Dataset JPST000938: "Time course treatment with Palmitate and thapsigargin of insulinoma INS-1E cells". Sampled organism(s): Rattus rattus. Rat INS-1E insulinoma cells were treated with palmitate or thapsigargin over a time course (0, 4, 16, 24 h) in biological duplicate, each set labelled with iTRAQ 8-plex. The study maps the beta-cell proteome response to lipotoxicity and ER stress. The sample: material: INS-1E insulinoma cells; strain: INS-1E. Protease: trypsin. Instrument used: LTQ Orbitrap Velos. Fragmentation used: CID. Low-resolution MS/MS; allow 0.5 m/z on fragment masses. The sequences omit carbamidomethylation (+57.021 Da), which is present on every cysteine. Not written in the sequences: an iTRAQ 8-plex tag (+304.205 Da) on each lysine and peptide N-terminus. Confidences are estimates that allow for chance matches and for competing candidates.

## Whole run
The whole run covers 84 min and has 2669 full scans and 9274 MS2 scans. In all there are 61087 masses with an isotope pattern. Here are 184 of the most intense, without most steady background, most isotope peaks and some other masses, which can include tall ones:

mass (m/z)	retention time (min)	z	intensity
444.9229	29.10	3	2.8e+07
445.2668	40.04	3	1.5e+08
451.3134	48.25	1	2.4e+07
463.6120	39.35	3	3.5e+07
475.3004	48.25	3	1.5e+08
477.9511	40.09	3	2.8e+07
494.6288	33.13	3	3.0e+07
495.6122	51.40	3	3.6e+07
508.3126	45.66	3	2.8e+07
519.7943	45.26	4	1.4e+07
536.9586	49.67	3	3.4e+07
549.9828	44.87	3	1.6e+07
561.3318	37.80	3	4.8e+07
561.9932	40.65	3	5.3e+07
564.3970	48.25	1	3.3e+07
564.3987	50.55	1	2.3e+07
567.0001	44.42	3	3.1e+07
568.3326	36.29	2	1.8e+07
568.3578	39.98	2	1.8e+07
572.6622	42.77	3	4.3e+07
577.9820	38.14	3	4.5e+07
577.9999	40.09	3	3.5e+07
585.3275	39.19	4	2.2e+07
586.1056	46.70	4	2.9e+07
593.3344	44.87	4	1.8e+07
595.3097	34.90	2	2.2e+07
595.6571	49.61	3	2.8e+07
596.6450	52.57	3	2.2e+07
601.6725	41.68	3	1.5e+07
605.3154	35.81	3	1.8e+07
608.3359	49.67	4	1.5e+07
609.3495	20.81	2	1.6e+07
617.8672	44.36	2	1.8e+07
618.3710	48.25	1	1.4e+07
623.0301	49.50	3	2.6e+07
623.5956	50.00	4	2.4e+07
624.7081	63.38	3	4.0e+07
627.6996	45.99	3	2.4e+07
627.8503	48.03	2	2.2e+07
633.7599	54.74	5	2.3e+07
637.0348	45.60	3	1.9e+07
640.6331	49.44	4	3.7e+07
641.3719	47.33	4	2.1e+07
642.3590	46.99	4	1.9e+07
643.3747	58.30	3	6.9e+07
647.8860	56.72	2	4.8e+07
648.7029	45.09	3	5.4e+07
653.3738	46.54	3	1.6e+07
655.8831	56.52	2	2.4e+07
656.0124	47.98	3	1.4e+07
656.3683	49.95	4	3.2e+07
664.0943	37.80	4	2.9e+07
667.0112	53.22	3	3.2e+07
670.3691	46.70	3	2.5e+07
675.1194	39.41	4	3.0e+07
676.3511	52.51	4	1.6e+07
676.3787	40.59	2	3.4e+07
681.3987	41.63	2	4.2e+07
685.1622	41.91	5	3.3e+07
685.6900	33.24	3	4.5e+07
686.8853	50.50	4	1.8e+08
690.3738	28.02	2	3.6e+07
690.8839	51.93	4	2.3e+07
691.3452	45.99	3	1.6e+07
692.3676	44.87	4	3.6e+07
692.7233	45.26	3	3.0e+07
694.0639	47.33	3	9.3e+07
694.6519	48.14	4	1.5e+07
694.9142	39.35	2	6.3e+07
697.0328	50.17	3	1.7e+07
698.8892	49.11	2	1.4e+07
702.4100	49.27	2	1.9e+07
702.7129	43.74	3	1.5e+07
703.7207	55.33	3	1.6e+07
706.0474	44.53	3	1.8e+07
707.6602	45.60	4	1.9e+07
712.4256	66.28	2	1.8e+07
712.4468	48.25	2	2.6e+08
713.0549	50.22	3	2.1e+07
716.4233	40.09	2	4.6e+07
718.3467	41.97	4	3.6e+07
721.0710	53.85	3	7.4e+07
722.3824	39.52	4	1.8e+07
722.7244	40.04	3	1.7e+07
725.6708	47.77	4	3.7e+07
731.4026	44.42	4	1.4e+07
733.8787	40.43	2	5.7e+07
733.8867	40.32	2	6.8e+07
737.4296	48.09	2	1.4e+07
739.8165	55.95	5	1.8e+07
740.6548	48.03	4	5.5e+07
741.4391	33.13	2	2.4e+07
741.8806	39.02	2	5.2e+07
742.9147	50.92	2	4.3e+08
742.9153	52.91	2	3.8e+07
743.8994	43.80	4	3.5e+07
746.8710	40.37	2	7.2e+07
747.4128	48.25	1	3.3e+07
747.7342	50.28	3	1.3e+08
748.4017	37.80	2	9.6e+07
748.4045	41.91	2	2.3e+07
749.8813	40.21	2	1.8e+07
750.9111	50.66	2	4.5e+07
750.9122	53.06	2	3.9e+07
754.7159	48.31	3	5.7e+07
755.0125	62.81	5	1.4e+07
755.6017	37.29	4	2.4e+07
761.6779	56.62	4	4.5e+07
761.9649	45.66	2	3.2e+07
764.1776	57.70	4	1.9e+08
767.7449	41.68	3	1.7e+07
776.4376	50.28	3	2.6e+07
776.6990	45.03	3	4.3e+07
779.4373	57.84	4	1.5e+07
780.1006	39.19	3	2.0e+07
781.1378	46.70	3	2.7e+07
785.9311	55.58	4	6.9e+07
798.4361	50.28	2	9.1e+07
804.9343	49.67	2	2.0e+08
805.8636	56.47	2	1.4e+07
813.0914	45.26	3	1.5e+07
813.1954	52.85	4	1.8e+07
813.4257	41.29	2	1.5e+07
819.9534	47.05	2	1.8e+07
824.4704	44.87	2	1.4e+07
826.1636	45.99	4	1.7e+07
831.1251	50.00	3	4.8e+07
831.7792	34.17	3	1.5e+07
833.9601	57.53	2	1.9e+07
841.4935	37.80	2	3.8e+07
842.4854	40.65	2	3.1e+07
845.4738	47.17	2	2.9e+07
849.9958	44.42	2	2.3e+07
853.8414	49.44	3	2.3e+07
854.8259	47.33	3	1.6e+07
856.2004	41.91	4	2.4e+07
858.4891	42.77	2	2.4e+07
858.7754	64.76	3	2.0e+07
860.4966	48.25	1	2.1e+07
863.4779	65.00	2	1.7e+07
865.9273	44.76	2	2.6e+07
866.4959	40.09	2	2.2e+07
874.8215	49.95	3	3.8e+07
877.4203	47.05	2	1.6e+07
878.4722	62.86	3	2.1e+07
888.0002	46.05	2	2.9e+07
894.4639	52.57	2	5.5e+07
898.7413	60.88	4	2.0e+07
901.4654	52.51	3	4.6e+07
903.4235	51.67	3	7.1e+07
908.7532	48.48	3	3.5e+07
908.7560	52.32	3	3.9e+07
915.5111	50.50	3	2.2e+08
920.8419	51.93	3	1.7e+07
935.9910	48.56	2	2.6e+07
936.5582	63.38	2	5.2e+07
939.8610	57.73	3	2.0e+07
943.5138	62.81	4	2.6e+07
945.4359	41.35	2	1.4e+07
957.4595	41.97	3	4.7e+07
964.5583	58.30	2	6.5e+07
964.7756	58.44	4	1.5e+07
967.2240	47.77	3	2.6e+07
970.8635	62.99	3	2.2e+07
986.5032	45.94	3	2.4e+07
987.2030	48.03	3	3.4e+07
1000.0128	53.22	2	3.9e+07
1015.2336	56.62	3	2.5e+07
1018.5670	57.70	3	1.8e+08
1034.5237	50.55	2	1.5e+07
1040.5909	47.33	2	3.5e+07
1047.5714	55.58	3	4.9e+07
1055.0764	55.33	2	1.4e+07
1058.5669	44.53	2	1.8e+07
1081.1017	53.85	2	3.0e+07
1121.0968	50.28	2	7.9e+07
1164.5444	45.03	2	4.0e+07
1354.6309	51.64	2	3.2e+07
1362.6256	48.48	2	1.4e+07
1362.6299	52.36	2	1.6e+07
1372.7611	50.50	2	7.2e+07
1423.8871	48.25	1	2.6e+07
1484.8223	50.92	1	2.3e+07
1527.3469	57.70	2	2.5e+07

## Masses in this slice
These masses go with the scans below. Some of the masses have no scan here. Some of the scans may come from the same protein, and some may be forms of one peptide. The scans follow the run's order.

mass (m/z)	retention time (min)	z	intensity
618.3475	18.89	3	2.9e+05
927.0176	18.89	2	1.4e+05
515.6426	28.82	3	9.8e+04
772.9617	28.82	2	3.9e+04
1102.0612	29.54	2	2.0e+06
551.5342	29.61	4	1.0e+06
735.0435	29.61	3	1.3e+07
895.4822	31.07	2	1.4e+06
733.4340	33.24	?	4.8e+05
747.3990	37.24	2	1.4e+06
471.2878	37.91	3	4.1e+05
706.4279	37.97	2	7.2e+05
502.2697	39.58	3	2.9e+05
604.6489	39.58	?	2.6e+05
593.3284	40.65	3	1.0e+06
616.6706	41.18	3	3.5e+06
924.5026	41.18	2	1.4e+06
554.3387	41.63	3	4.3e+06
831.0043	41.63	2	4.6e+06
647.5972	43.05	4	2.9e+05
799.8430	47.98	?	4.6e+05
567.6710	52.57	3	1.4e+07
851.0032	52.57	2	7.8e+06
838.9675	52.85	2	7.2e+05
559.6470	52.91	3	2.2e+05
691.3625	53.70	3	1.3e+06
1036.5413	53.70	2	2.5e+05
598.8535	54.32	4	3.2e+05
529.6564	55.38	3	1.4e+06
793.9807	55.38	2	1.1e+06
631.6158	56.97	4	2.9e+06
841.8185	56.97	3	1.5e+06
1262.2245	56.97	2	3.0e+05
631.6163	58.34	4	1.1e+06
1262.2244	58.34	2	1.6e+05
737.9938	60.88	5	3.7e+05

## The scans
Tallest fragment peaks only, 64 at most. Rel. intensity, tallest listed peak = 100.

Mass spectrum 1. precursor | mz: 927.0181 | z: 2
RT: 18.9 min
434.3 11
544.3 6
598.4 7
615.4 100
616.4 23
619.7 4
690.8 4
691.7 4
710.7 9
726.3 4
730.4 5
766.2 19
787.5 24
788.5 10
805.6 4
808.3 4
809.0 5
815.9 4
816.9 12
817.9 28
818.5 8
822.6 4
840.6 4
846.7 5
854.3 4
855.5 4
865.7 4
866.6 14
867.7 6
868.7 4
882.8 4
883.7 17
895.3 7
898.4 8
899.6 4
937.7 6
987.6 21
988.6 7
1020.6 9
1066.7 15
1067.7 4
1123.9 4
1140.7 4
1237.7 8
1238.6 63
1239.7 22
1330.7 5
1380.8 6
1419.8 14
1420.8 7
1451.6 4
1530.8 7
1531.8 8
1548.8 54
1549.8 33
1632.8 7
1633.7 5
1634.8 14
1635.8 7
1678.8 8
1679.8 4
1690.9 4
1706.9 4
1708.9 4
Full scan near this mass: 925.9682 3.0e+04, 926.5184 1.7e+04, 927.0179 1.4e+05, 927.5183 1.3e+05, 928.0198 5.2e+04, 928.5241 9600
Proposed peptides:
#1 EKAEGDAAALNR | 0.99
From: Tropomyosin alpha-4 chain (Tpm4, P09495, Rattus norvegicus)
Ions assigned: y5 544.3, y6 +A 615.4, y7 +D 730.4, y8 +G 787.5, y10 +AE 987.6, y11 +K 1419.8, y11^2 710.7, b1 +E 434.3, b2 +K 866.6, b3 +A 937.7, b4 +E 1066.7, b6 +GD 1238.6, b8 +AA 1380.8, y6-NH3 598.4, y9-H2O 898.4, y6+i 616.4, y8+i 788.5, b2+i 867.7, y9-H2O+i 899.6, y10+i 988.6, b4+i 1067.7, b6+i 1239.7, y11+i 1420.8

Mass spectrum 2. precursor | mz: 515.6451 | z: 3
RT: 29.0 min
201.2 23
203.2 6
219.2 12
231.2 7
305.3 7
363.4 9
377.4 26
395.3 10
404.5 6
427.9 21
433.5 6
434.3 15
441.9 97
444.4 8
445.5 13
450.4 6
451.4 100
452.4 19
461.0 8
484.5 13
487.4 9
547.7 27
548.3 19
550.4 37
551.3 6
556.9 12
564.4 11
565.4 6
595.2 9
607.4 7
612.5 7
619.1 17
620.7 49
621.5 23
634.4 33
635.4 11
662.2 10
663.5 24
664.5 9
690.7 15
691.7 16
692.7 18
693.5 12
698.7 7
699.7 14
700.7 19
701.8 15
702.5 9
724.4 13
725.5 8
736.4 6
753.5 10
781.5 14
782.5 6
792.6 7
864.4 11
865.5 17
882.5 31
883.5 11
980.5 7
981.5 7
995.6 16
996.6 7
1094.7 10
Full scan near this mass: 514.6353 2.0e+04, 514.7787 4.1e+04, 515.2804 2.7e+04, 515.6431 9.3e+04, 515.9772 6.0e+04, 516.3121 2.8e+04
Proposed peptides:
#1 RYEEIVK | 0.99
From: Elongation factor 1-alpha 1 (Eef1a1, P62630, Rattus norvegicus)
Ions assigned: y1 +K 451.4, y2 +V 550.4, y3 +I 663.5, y4 +E 792.6, b1^2 +R 231.2, b3 +YE 753.5, b3^2 377.4, b4 +E 882.5, b4^2 441.9, b5 +I 995.6, b6 +V 1094.7, y1-NH3 434.3, b2-NH3 607.4, b3-NH3 736.4, y1+i 452.4, y2+i 551.3, y3+i 664.5, b4+i 883.5, b5+i 996.6

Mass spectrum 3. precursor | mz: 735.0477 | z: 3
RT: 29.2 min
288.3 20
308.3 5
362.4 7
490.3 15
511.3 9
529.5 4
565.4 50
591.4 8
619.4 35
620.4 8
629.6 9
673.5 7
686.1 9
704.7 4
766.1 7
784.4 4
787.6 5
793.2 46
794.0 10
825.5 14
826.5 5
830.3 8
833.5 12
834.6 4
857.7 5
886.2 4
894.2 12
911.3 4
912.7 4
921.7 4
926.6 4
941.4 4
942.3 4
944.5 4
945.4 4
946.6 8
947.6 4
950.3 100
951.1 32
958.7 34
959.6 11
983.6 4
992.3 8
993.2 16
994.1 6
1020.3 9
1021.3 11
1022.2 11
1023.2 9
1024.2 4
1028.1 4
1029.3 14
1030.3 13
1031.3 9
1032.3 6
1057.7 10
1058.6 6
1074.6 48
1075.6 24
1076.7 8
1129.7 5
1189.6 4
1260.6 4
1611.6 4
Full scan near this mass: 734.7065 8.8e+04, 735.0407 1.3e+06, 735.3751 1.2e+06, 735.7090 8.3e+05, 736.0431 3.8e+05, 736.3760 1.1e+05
Proposed peptides:
#1 GQEPARADQLCQQELR | 0.90
From: Peripherin (Prph, P21807, Rattus norvegicus)
Ions assigned: y2 +LR 288.3, y5 +QQE 673.5, y6 +C 833.5, y7 +L 946.6, y8 +Q 1074.6, y9 +D 1189.6, y10 +A 1260.6, y13^2 +PAR 793.2, y14^2 +E 857.7, y15^2 +Q 921.7, b1 +G 362.4, b2 +Q 490.3, b3 +E 619.4, b5 +PA 787.6, b8 +RAD 1129.7, b8^2 565.4, b9^2 +Q 629.6, b10^2 +L 686.1, b11^2 +C 766.1, b13^2 +QQ 894.2, b14^2 +E 958.7, b6-NH3 926.6, a3 591.4, y6+i 834.6, y7+i 947.6, y8+i 1075.6

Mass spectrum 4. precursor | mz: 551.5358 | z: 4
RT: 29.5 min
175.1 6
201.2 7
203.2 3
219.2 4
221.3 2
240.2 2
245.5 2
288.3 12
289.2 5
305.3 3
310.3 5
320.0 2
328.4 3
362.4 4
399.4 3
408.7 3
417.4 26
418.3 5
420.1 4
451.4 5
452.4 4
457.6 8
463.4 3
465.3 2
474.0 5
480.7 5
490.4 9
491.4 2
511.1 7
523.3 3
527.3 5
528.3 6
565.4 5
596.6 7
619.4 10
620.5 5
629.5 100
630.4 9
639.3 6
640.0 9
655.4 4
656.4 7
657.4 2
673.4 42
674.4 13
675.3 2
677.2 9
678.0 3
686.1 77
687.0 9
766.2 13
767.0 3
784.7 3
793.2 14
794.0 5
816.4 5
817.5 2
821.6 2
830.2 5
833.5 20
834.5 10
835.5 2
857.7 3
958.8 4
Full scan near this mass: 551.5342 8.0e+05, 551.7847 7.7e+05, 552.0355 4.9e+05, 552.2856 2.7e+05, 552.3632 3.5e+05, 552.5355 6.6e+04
Same neutral mass as scan 3, in a different charge state and at about the same time. Shared peaks include that scan's b9^2, b10^2, b11^2, y2, y5, y6, y13^2 and y14^2.
Proposed peptides:
#1 GQEPARADQLCQQELR | 0.99
From: Peripherin (Prph, P21807, Rattus norvegicus)
Ions assigned: y1 +R 175.1, y2 +L 288.3, y5 +QQE 673.4, y6 +C 833.5, y13^2 793.2, y14^2 +E 857.7, b1 +G 362.4, b2 +Q 490.4, b3 +E 619.4, b8^2 565.4, b9^2 +Q 629.5, b10^2 +L 686.1, b11^2 +C 766.2, y3-H2O 399.4, y4-H2O 527.3, y5-H2O 655.4, y5-NH3 656.4, y6-NH3 816.4, y3 or y6^2 417.4, b2+i 491.4, y5-NH3+i 657.4, y5+i 674.4, y6-NH3+i 817.5, y6+i 834.5

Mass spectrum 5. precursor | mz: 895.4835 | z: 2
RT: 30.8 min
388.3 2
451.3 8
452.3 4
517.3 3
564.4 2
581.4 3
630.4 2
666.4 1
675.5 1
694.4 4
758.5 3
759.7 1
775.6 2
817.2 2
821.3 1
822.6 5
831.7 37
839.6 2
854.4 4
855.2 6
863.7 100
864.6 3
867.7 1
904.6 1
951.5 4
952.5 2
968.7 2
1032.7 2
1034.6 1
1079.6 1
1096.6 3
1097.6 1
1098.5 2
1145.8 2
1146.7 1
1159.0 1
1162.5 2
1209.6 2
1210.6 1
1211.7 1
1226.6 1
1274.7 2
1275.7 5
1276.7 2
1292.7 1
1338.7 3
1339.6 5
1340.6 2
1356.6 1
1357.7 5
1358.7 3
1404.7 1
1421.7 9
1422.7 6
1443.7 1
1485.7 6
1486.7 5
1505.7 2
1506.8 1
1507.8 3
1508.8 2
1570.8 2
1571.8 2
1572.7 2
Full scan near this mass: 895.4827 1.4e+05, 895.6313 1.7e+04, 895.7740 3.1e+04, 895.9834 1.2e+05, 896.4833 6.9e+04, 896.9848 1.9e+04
Proposed peptides:
#1 M[Oxidation]EIQEM[Oxidation]QLK | 0.55
#2 M[Oxidation]ELQEM[Oxidation]QLK | 0.35
These differ only by I and L, which have the same mass.
From: Tropomyosin alpha-4 chain (Tpm4, P09495, Rattus norvegicus) (or a close relative)
Ions assigned for the first candidate: y1 +K 451.3, y4 +M[Oxidation]QL 839.6, y5 +E 968.7, y6 +Q 1096.6, y8 +EI 1338.7, b1 +M[Oxidation] 452.3, b2 +E 581.4, b3 +I 694.4, b6 +QEM[Oxidation] 1098.5, b7 +Q 1226.6, b8 +L 1339.6, y6+i 1097.6, b8+i 1340.6

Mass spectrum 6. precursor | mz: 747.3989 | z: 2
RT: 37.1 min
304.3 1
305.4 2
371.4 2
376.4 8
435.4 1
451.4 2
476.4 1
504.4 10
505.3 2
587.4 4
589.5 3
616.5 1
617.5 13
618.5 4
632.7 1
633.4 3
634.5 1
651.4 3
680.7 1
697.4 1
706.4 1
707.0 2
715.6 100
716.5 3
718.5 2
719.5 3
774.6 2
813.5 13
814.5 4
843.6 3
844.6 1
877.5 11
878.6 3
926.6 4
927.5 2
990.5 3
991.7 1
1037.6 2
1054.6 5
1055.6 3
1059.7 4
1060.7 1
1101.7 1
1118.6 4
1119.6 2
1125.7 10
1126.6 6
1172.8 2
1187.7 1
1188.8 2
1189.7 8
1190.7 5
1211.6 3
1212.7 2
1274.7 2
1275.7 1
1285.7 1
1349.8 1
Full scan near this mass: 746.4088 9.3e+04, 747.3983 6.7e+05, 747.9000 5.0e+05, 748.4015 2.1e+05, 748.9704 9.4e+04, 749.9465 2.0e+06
Proposed peptides:
#1 AQLPESELM[Oxidation]R | 0.99
From: Protrudin (Zfyve27, Q6P7B7, Rattus norvegicus)
Ions assigned: y3 +LM[Oxidation]R 435.4, y5 +SE 651.4, y7 +PE 877.5, y8 +L 990.5, y9 +Q 1118.6, b1 +A 376.4, b2 +Q 504.4, b3 +L 617.5, b5 +PE 843.6, b7 +SE 1059.7, b8 +L 1172.8, y5-H2O 633.4, a3 589.5, b2+i 505.3, b3+i 618.5, y5-H2O+i 634.5, b5+i 844.6, y7+i 878.6, y8+i 991.7, b7+i 1060.7, y9+i 1119.6

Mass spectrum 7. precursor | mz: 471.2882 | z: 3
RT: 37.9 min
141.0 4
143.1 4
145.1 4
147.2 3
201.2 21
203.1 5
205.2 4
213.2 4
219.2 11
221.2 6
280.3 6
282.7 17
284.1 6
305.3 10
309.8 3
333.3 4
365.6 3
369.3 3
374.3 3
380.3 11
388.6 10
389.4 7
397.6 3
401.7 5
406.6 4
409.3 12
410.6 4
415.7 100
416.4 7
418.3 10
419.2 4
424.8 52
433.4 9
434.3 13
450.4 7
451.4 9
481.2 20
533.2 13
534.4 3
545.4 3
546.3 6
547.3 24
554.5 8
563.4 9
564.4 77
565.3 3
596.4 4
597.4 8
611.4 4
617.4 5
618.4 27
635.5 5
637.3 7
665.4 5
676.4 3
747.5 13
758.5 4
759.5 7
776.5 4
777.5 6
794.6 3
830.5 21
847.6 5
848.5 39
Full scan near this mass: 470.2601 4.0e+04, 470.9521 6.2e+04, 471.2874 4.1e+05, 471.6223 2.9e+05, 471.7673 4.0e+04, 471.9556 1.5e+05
Proposed peptides:
#1 ELAETIK | 0.98
From: DNA mismatch repair protein (Msh6, D4A0U9, Rattus norvegicus)
Ions assigned: y1 +K 451.4, y2 +I 564.4, y2^2 282.7, y3 +T 665.4, y4 +E 794.6, y5^2 +A 433.4, b1 +E 434.3, b2 +L 547.3, b3 +A 618.4, b4 +E 747.5, b4^2 374.3, b5 +T 848.5, b5^2 424.8, y4-H2O 776.5, y5-H2O 847.6, b5-H2O 830.5, b5-H2O^2 415.7, y2+i 565.3

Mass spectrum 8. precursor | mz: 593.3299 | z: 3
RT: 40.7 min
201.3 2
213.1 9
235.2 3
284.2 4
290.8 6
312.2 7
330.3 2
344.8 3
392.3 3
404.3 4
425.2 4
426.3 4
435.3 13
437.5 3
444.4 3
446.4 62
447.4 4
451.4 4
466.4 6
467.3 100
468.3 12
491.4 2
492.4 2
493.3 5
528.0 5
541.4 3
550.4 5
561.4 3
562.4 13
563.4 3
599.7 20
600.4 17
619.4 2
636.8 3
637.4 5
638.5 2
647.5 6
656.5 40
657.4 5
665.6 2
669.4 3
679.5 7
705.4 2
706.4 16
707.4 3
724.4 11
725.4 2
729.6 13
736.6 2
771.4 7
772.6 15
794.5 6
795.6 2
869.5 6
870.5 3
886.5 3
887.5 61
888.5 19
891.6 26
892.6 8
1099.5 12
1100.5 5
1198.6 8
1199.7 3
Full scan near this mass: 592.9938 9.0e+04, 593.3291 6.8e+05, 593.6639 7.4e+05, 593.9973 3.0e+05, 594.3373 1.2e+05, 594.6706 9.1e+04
Proposed peptides: unidentified

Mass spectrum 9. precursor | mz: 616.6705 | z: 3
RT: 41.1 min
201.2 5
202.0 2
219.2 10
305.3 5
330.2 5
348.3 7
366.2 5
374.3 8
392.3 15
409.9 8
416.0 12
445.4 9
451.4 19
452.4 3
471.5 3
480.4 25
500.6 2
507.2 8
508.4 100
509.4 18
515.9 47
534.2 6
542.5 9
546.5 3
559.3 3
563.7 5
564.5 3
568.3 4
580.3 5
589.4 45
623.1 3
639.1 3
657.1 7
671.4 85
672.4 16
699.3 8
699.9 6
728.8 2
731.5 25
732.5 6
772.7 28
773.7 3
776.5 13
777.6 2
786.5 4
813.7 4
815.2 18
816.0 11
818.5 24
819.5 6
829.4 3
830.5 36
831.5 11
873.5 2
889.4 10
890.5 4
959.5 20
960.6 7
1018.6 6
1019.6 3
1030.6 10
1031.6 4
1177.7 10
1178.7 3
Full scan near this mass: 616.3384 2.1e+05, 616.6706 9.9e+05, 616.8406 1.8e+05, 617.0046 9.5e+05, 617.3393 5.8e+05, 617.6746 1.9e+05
Proposed peptides:
#1 SPELVEAM[Oxidation]YGK | 0.99
From: Ataxin-10 (Atxn10, Q9ER24, Rattus norvegicus)
Ions assigned: y1 +K 451.4, y2 +G 508.4, y3 +Y 671.4, y4 +M[Oxidation] 818.5, y4^2 409.9, y5 +A 889.4, y5^2 445.4, y6 +E 1018.6, y7^2 +V 559.3, b1 +S 392.3, b4 +PEL 731.5, b5 +V 830.5, b5^2 416.0, b6 +E 959.5, b6^2 480.4, b7 +A 1030.6, b7^2 515.9, b8 +M[Oxidation] 1177.7, b8^2 589.4, b10^2 +YG 699.3, b8-H2O^2 580.3, y1+i 452.4, y2+i 509.4, y3+i 672.4, b4+i 732.5, y4+i 819.5, b5+i 831.5, y5+i 890.5, b6+i 960.6, y6+i 1019.6, b7+i 1031.6, b8+i 1178.7

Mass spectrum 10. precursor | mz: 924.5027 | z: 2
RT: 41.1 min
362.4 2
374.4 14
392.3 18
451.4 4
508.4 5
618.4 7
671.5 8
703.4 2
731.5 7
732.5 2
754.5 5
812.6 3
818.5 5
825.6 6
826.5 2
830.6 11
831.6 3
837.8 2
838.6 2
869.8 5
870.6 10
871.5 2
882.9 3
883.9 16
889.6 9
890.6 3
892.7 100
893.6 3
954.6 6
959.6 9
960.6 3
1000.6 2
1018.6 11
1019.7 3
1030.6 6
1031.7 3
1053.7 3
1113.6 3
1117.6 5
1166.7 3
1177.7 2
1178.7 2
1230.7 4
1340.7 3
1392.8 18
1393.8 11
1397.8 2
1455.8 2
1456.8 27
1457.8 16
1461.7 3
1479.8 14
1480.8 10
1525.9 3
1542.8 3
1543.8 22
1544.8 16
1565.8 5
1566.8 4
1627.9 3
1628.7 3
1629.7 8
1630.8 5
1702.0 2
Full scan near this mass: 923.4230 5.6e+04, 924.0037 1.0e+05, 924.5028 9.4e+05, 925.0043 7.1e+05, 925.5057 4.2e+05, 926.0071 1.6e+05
The same neutral mass as scan 9, in a different charge state and at about the same time. The peaks in common include that scan's b7, b8, y1, y2, y3, y4, y5 and y6.
Proposed peptides:
#1 SPELVEAM[Oxidation]YGK | 0.99
From: Ataxin-10 (Atxn10, Q9ER24, Rattus norvegicus)
Ions assigned: y1 +K 451.4, y2 +G 508.4, y3 +Y 671.5, y4 +M[Oxidation] 818.5, y5 +A 889.6, y6 +E 1018.6, y7 +V 1117.6, y8 +L 1230.7, y10 +PE 1456.8, b1 +S 392.3, b3 +PE 618.4, b4 +L 731.5, b5 +V 830.6, b6 +E 959.6, b7 +A 1030.6, b8 +M[Oxidation] 1177.7, b9 +Y 1340.7, b10 +G 1397.8, y6-H2O 1000.6, b5-H2O 812.6, a4 703.4, b4+i 732.5, b5+i 831.6, y5+i 890.6, b6+i 960.6, y6+i 1019.7, b7+i 1031.7, y10+i 1457.8

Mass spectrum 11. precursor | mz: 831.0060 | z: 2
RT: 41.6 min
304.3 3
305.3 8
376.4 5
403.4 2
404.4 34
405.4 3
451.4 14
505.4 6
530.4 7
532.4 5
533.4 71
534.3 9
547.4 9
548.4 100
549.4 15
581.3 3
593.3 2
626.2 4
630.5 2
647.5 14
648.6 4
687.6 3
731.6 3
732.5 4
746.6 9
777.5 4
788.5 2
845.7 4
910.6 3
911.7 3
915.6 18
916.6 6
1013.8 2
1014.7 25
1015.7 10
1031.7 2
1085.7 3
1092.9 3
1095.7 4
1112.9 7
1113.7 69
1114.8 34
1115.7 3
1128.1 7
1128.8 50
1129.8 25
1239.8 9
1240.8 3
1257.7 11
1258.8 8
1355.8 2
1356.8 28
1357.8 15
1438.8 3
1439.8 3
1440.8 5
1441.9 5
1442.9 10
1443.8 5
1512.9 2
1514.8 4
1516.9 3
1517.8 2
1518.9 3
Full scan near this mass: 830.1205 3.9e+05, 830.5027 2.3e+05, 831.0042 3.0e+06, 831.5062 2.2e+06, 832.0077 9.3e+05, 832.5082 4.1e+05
Proposed peptides:
#1 VEPGEVVVPK | 0.99
From: Poly [ADP-ribose] polymerase 1 (Parp1, P27008, Rattus norvegicus)
Ions assigned: y1 +K 451.4, y2 +P 548.4, y3 +V 647.5, y4 +V 746.6, y5 +V 845.7, y7 +GE 1031.7, y8 +P 1128.8, y9 +E 1257.7, b1 +V 404.4, b2 +E 533.4, b6 915.6, b7 +V 1014.7, b8 +V 1113.7, y2-H2O 530.4, y7-H2O 1013.8, y9-H2O 1239.8, b8-H2O 1095.7, a1 376.4, a2 505.4, a5 788.5, a8 1085.7, b1+i 405.4, b2+i 534.3, y2+i 549.4, y3+i 648.6, b6+i 916.6, b7+i 1015.7, b8+i 1114.8, y8+i 1129.8, y9+i 1258.8

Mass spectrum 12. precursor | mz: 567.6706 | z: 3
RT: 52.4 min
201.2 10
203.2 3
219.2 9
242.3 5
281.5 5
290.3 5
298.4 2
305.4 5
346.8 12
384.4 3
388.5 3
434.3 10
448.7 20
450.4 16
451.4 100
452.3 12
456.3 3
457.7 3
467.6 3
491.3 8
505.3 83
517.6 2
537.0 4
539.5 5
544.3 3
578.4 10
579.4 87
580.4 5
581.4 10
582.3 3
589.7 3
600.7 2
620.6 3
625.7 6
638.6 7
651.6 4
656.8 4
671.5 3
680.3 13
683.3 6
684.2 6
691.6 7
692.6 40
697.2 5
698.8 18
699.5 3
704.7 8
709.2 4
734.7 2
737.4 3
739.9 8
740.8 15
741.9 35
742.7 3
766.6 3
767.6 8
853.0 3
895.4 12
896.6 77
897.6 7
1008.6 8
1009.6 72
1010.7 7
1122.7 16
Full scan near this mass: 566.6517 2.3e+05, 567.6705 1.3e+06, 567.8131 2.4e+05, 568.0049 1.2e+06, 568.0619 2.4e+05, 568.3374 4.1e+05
Proposed peptides:
#1 FSVEEIIQK | 0.99
From: Latexin (Lxn, Q64361, Rattus norvegicus)
Ions assigned: y1 +K 451.4, y2 +Q 579.4, y2^2 290.3, y3 +I 692.6, y3^2 346.8, b2 +FS 539.5, b3 +V 638.6, b4 +E 767.6, b4^2 384.4, b5 +E 896.6, b5^2 448.7, b6 +I 1009.6, b6^2 505.3, b7 +I 1122.7, y1-NH3 434.3, y2+i 580.4, b5+i 897.6, b6+i 1010.7

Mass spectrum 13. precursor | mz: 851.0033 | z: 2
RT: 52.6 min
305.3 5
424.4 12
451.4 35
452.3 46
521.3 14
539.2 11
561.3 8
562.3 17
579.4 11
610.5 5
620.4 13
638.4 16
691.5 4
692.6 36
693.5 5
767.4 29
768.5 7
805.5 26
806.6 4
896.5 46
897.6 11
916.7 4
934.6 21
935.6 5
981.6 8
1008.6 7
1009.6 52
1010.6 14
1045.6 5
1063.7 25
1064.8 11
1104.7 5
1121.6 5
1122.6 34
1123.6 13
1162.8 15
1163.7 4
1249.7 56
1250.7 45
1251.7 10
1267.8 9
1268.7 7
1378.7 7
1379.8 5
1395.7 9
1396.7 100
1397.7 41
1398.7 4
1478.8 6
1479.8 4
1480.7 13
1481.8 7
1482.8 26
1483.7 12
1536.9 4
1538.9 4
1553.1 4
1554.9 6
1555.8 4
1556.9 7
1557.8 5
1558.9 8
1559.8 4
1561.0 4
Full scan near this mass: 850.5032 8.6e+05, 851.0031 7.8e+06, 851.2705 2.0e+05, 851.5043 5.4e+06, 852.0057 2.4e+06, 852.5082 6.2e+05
Same neutral mass as scan 12, at another charge and at about the same time. Recurring here: scan 12's b3, b4, b5, b6, b7, y1, y2 and y3.
Proposed peptides:
#1 FSVEEIIQK | 0.99
From: Latexin (Lxn, Q64361, Rattus norvegicus)
Ions assigned: y1 +K 451.4, y2 +Q 579.4, y3 +I 692.6, y4 +I 805.5, y5 +E 934.6, y6 +E 1063.7, y7 +V 1162.8, y8 +S 1249.7, b1 +F 452.3, b2 +S 539.2, b3 +V 638.4, b4 +E 767.4, b5 +E 896.5, b6 +I 1009.6, b7 +I 1122.6, y2-H2O 561.3, y2-NH3 562.3, y5-H2O 916.7, y6-H2O 1045.6, b2-H2O 521.3, b3-H2O 620.4, b7-H2O 1104.7, a1 424.4, a3 610.5, a6 981.6, y3+i 693.5, b4+i 768.5, y4+i 806.6, b5+i 897.6, y5+i 935.6, b6+i 1010.6, y6+i 1064.8, b7+i 1123.6, y7+i 1163.7

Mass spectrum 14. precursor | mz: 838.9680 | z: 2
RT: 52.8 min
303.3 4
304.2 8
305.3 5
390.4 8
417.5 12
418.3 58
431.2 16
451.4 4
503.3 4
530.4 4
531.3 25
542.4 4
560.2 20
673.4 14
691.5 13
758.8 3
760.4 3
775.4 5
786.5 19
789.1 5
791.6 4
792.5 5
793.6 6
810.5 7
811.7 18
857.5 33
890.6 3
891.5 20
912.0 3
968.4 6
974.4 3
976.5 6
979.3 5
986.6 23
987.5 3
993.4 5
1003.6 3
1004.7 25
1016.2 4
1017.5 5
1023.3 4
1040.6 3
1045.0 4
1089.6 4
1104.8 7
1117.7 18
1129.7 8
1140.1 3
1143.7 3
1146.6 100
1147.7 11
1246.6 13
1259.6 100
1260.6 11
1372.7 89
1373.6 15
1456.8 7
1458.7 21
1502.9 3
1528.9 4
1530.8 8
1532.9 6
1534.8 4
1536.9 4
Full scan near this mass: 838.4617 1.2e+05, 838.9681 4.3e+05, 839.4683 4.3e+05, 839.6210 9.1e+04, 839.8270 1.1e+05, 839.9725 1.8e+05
Proposed peptides:
#1 LICEALIEQGAR | 0.99
From: Ankyrin repeat domain containing 50 (Ankrd50, F1LWB9, Rattus norvegicus)
Ions assigned: y3 +GAR 303.3, y4 +Q 431.2, y5 +E 560.2, y6 +I 673.4, y7 +L 786.5, y8 +A 857.5, y10 +CE 1146.6, y11 +I 1259.6, b1 +L 418.3, b2 +I 531.3, b3 +C 691.5, b5 +EA 891.5, b6 +L 1004.7, b7 +I 1117.7, b8 +E 1246.6, b11 +QGA 1502.9, y9-H2O 968.4, a1 390.4, a2 503.3, a4 792.5, y9 or b6-H2O 986.6, y10+i 1147.7, y11+i 1260.6

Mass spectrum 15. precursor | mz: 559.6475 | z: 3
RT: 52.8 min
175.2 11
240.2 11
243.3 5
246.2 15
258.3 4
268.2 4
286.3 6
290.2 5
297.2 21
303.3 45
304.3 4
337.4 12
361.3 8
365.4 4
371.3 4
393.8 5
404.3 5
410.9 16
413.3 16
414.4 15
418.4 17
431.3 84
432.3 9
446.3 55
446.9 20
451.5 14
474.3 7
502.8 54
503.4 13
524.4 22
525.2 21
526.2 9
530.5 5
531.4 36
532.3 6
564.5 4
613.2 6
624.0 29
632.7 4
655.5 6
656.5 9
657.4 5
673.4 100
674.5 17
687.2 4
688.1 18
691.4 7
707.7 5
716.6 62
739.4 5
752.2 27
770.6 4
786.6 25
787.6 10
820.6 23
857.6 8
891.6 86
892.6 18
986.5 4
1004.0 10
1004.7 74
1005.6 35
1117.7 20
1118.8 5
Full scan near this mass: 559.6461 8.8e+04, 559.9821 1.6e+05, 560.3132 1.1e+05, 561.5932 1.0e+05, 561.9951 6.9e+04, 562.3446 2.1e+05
Same neutral mass as scan 14, at another charge and at about the same time. The peaks in common include scan 14's b5, b6, b7, y3, y4, y6, y7 and y8.
Proposed peptides:
#1 LICEALIEQGAR | 0.99
From: Ankyrin repeat domain containing 50 (Ankrd50, F1LWB9, Rattus norvegicus)
Ions assigned: y1 +R 175.2, y2 +A 246.2, y3 +G 303.3, y4 +Q 431.3, y6 +IE 673.4, y6^2 337.4, y7 +L 786.6, y7^2 393.8, y8 +A 857.6, y9 +E 986.5, b1 +L 418.4, b2 +I 531.4, b3 +C 691.4, b4 +E 820.6, b4^2 410.9, b5 +A 891.6, b6 +L 1004.7, b6^2 502.8, b7 +I 1117.7, b8^2 +E 624.0, b9^2 +Q 688.1, b10^2 +G 716.6, b11^2 +A 752.2, y3-NH3 286.3, y4-H2O 413.3, y6-H2O 655.5, y4+i 432.3, b2+i 532.3, y6+i 674.5, y7+i 787.6, b5+i 892.6, b6+i 1005.6, b7+i 1118.8

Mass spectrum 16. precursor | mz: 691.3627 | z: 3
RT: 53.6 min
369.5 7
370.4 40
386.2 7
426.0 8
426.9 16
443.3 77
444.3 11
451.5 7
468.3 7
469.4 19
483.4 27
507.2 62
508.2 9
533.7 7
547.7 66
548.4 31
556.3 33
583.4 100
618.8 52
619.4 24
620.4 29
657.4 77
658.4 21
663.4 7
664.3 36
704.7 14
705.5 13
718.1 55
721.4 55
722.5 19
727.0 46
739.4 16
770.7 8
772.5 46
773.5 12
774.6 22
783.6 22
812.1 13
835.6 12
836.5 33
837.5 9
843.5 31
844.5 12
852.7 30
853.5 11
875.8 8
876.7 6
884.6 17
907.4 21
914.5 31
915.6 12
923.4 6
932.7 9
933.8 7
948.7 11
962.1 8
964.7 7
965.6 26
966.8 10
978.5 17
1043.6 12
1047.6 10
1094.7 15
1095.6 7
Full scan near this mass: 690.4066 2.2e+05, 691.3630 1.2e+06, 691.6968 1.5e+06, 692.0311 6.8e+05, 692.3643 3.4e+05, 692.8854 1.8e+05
Proposed peptides:
#1 YRDLIEAADTIGQM[Oxidation]R | 0.99
From: Conserved oligomeric Golgi complex subunit 1 (Cog1, A0A8I6AFV4, Rattus norvegicus)
Ions assigned: y4 507.2, y5 +I 620.4, y6 +T 721.4, y7 +D 836.5, y8 +A 907.4, y9 +A 978.5, b1 +Y 468.3, b3 +RD 739.4, b3^2 370.4, b4 +L 852.7, b4^2 426.9, b5 +I 965.6, b5^2 483.4, b6 +E 1094.7, b7^2 +A 583.4, b8^2 +A 618.8, b10^2 +DT 727.0, b11^2 +I 783.6, b12^2 +G 812.1, b4-NH3 835.6, b10-H2O^2 718.1, b11-H2O^2 774.6, y4+i 508.2, y7+i 837.5, b4+i 853.5, b5+i 966.8, b6+i 1095.6

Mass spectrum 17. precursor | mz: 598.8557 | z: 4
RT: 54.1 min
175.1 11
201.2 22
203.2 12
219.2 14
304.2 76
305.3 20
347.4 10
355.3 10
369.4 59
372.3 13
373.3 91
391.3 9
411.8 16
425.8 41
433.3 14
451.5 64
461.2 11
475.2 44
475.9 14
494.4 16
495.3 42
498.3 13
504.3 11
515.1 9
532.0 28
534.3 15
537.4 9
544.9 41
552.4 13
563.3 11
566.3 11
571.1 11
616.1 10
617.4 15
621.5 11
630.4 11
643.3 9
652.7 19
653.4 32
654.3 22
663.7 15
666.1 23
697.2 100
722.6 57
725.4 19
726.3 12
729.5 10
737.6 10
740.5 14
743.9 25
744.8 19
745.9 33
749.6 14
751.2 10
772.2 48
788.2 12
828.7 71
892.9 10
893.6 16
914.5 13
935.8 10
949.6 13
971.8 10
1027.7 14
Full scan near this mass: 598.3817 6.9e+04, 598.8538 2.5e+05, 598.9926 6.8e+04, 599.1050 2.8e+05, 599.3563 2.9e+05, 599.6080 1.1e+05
Proposed peptides:
#1 KLVILEGELERAEER | 0.99
From: Tropomyosin alpha-4 chain (Tpm4, P09495, Rattus norvegicus)
Ions assigned: y1 +R 175.1, y2 +E 304.2, y3 +E 433.3, y4 +A 504.3, y7^2 +LER 451.5, y9^2 +GE 544.9, y11^2 +LE 666.1, y12^2 +I 722.6, y13^2 +V 772.2, y14^2 +L 828.7, b1 +K 737.6, b1^2 369.4, b2^2 +L 425.8, b3 +V 949.6, b3^2 475.2, b4^2 +I 532.0, b8^2 745.9, b13^3 697.2, y5-NH3 643.3, b12-H2O^2 971.8

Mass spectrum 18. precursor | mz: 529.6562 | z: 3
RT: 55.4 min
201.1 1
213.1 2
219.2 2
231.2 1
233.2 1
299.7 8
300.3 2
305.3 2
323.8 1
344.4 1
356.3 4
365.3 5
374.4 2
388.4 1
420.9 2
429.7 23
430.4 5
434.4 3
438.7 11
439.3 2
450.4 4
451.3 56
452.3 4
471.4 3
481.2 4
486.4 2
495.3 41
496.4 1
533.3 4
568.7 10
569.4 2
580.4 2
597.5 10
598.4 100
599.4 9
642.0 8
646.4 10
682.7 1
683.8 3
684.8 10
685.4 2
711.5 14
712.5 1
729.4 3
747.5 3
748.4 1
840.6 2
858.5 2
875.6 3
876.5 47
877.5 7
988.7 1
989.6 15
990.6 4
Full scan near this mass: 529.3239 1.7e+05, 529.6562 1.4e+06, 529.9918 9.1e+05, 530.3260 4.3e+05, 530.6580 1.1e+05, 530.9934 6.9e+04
Proposed peptides:
#1 EVLTEIFK | 0.99
From: HECT domain E3 ubiquitin protein ligase 4 (Hectd4, A0A8I5ZZM0, Rattus norvegicus)
Ions assigned: y1 +K 451.3, y2 +F 598.4, y2^2 299.7, y3 +I 711.5, y3^2 356.3, y5^2 +TE 471.4, b2 +EV 533.3, b3 +L 646.4, b4 +T 747.5, b5 +E 876.5, b5^2 438.7, b6 +I 989.6, b6^2 495.3, b4-H2O 729.4, b4-H2O^2 365.3, b5-H2O^2 429.7, b6-H2O^2 486.4, y1+i 452.3, y2+i 599.4, y3+i 712.5, b4+i 748.4, b5+i 877.5, b6+i 990.6

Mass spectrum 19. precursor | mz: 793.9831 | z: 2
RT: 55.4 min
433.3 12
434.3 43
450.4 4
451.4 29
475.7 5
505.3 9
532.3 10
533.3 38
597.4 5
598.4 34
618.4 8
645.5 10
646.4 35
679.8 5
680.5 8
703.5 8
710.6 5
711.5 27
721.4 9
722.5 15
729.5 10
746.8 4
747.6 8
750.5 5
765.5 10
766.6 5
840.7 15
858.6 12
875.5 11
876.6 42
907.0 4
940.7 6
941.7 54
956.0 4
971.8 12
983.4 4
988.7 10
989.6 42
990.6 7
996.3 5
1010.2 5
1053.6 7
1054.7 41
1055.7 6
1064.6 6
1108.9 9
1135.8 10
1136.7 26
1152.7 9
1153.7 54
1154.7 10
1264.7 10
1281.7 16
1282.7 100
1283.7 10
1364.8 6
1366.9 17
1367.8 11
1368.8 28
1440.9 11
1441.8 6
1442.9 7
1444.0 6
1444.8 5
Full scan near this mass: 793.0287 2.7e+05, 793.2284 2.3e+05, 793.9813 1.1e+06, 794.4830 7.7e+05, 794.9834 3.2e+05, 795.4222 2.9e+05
The same neutral mass as scan 18, in a different charge state and at about the same time. Shared peaks include scan 18's b2, b3, b4, b5, b6, y1, y2 and y3.
Proposed peptides:
#1 EVLTEIFK | 0.99
From: HECT domain E3 ubiquitin protein ligase 4 (Hectd4, A0A8I5ZZM0, Rattus norvegicus)
Ions assigned: y1 +K 451.4, y2 +F 598.4, y3 +I 711.5, y4 +E 840.7, y5 +T 941.7, y6 +L 1054.7, y7 +V 1153.7, b1 +E 434.3, b2 +V 533.3, b3 +L 646.4, b4 +T 747.6, b5 +E 876.6, b6 +I 989.6, b7 +F 1136.7, y1-H2O 433.3, y7-H2O 1135.8, b4-H2O 729.5, b5-H2O 858.6, a2 505.3, a3 618.4, b6+i 990.6, y6+i 1055.7, y7+i 1154.7

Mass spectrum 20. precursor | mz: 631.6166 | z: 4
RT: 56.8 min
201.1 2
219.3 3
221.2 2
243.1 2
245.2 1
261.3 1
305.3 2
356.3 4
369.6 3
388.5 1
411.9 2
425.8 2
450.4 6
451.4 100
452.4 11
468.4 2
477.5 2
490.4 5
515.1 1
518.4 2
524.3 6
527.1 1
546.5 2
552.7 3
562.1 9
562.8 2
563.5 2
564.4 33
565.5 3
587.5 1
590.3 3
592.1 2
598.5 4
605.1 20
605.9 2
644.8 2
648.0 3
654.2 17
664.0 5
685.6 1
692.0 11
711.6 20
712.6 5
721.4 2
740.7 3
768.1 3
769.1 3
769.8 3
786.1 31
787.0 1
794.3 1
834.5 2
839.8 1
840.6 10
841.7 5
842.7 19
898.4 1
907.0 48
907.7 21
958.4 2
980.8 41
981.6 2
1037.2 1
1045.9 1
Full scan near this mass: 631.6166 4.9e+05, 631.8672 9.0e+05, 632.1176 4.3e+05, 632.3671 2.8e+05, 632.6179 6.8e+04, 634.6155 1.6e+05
Proposed peptides:
#1 KIESLM[Oxidation]DEIEFLK | 0.99
From: Peripherin (Prph, P21807, Rattus norvegicus)
Ions assigned: y1 +K 451.4, y2 +L 564.4, y3 +F 711.6, y3^2 356.3, y4 +E 840.6, y5^2 +I 477.5, b1^2 +K 369.6, b3^2 +IE 490.4, b8^2 786.1, b9^2 +I 842.7, b10^2 +E 907.0, b11^2 +F 980.8, y1+i 452.4, y2+i 565.5, y3+i 712.6, y4+i 841.7

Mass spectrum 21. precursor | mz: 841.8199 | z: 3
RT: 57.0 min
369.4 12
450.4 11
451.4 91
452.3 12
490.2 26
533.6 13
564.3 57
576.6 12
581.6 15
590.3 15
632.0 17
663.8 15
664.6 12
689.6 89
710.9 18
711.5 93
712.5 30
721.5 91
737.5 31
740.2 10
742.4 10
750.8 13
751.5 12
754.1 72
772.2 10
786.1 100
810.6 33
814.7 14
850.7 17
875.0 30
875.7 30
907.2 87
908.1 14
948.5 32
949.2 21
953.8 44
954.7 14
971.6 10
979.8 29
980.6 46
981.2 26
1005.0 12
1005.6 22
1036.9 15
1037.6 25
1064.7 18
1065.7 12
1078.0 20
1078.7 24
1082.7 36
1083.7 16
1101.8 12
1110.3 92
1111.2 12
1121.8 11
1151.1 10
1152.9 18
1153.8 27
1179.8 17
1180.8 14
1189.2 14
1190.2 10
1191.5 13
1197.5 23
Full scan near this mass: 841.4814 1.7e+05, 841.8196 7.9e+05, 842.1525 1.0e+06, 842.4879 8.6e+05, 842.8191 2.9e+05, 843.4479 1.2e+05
The same neutral mass as scan 20, in a different charge state and at about the same time. The peaks in common include scan 20's b1^2, b8^2, b10^2, b11^2, y1, y2 and y3.
Proposed peptides:
#1 KIESLM[Oxidation]DEIEFLK | 0.99
From: Peripherin (Prph, P21807, Rattus norvegicus)
Ions assigned: y1 +K 451.4, y2 +L 564.3, y3 +F 711.5, y5 +IE 953.8, y6 +E 1082.7, y7 +D 1197.5, b1 +K 737.5, b1^2 369.4, b2 +I 850.7, b3 +E 979.8, b5 +SL 1179.8, b7^2 +M[Oxidation]D 721.5, b8^2 +E 786.1, b10^2 +IE 907.2, b11^2 +F 980.6, b5^2 or y7-H2O^2 590.3, b6^2 or y8-H2O^2 663.8, y1+i 452.3, y3+i 712.5, y5+i 954.7, y6+i 1083.7, b5+i 1180.8

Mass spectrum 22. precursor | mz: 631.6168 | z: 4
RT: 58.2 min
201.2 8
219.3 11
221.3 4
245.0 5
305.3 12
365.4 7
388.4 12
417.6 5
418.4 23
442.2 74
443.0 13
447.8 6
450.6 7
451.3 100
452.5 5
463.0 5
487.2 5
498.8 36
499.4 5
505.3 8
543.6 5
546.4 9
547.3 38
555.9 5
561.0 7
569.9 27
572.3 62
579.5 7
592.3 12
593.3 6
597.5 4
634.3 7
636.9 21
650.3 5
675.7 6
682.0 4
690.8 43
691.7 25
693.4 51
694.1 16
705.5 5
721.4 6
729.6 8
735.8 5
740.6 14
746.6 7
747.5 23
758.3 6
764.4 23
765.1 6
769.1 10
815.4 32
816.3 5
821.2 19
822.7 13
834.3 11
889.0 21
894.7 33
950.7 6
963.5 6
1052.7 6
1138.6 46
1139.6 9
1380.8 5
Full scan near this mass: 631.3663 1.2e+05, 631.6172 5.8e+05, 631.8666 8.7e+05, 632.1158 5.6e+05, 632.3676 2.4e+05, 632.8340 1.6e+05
Proposed peptides:
#1 IESLM[Oxidation]DEIEFLKK | 0.99
From: Peripherin (Prph, P21807, Rattus norvegicus)
Ions assigned: y1 +K 451.3, y2^2 +K 442.2, y3^2 +L 498.8, y4^2 +F 572.3, y5^2 +E 636.9, y6^2 +I 693.4, y7^2 +E 758.3, y8^2 +D 815.4, y9^2 +M[Oxidation] 889.0, b1 +I 418.4, b2 +E 547.3, b3 +S 634.3, b4 +L 747.5, b5 +M[Oxidation] 894.7, b6^2 +D 505.3, b7 +E 1138.6, b7^2 569.9, b9 +IE 1380.8, b9^2 690.8, b10^2 +F 764.4, b11^2 +L 821.2, b9-H2O^2 682.0, y1+i 452.5, b7+i 1139.6

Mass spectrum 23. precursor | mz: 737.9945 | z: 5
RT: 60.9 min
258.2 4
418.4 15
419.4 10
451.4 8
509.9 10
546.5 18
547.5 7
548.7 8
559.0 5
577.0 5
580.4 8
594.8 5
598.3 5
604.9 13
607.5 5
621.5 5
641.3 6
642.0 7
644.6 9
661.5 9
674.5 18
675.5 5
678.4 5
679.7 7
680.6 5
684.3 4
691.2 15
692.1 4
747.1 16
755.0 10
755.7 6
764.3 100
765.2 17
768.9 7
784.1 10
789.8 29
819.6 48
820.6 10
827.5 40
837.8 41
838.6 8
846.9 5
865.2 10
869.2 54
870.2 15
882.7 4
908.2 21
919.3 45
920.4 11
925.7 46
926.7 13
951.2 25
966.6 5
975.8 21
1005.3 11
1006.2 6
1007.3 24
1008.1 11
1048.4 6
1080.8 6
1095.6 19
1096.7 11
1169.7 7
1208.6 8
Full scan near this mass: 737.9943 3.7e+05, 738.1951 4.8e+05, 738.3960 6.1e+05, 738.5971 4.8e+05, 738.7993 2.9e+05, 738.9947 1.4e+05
Proposed peptides:
#1 NSDRLFDEVQEVIYFPAAVHSDLEKR | 0.99
From: Secernin 3 (Scrn3, A0A0G2K189, Rattus norvegicus)
Ions assigned: y2 +KR 607.5, y7^2 594.8, y8^2 +V 644.6, y11^2 +PAA 764.3, y12^2 +F 837.8, y13^2 +Y 919.3, y14^2 +I 975.8, b7^2 577.0, b8^2 +E 641.3, b9^2 +V 691.2, b10^2 +Q 755.0, b11^2 +E 819.6, b12^2 +V 869.2, b13^2 +I 925.7, b14^2 +Y 1007.3, b21^3 908.2, y14-H2O^2 966.6

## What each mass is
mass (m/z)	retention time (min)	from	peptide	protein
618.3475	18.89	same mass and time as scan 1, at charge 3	EKAEGDAAALNR	Tpm4
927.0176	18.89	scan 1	EKAEGDAAALNR	Tpm4
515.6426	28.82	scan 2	RYEEIVK	Eef1a1
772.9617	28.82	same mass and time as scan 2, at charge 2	RYEEIVK	Eef1a1
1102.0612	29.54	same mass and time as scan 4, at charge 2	GQEPARADQLCQQELR	Prph
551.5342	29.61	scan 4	GQEPARADQLCQQELR	Prph
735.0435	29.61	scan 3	GQEPARADQLCQQELR	Prph
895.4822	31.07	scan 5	M[Oxidation]EIQEM[Oxidation]QLK (I or L uncertain)	Tpm4 (or a close relative)
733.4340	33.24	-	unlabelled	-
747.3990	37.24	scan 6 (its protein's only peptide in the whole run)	AQLPESELM[Oxidation]R	Zfyve27 (rests on one peptide)
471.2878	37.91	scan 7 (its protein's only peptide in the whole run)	ELAETIK	Msh6 (rests on one peptide)
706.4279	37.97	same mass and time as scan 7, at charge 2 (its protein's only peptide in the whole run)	ELAETIK	Msh6 (rests on one peptide)
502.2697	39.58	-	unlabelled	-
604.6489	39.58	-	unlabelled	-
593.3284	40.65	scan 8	unlabelled	-
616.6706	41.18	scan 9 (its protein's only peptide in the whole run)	SPELVEAM[Oxidation]YGK	Atxn10 (rests on one peptide)
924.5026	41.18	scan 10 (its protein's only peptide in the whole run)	SPELVEAM[Oxidation]YGK	Atxn10 (rests on one peptide)
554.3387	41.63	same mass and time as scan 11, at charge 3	VEPGEVVVPK	Parp1
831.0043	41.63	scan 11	VEPGEVVVPK	Parp1
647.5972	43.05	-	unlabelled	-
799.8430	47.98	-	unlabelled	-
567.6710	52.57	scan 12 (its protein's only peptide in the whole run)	FSVEEIIQK	Lxn (rests on one peptide)
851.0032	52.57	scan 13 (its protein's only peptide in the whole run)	FSVEEIIQK	Lxn (rests on one peptide)
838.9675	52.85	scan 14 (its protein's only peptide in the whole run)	LICEALIEQGAR	Ankrd50 (rests on one peptide)
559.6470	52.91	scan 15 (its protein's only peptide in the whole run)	LICEALIEQGAR	Ankrd50 (rests on one peptide)
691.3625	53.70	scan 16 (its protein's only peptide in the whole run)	YRDLIEAADTIGQM[Oxidation]R	Cog1 (rests on one peptide)
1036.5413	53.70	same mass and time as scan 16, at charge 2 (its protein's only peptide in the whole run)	YRDLIEAADTIGQM[Oxidation]R	Cog1 (rests on one peptide)
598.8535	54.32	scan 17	KLVILEGELERAEER	Tpm4
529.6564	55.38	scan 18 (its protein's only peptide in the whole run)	EVLTEIFK	Hectd4 (rests on one peptide)
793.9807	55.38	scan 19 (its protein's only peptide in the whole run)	EVLTEIFK	Hectd4 (rests on one peptide)
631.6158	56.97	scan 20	KIESLM[Oxidation]DEIEFLK	Prph
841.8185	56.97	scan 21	KIESLM[Oxidation]DEIEFLK	Prph
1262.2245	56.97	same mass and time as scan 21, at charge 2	KIESLM[Oxidation]DEIEFLK	Prph
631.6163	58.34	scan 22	IESLM[Oxidation]DEIEFLKK	Prph
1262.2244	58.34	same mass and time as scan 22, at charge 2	IESLM[Oxidation]DEIEFLKK	Prph
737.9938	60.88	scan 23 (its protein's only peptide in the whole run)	NSDRLFDEVQEVIYFPAAVHSDLEKR	Scrn3 (rests on one peptide)

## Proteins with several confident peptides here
- Scans 1, 5 and 17: 3 peptides of Tropomyosin alpha-4 chain (Tpm4, P09495, Rattus norvegicus). These scans cover residues 43-54, 105-113 and 132-146 of its 248 residues. 1 of the peptides could also come from a close relative.
- Scans 3, 4, 20, 21 and 22: 3 peptides of Peripherin (Prph, P21807, Rattus norvegicus). These scans cover residues 131-146 and 214-227 of its 468 residues.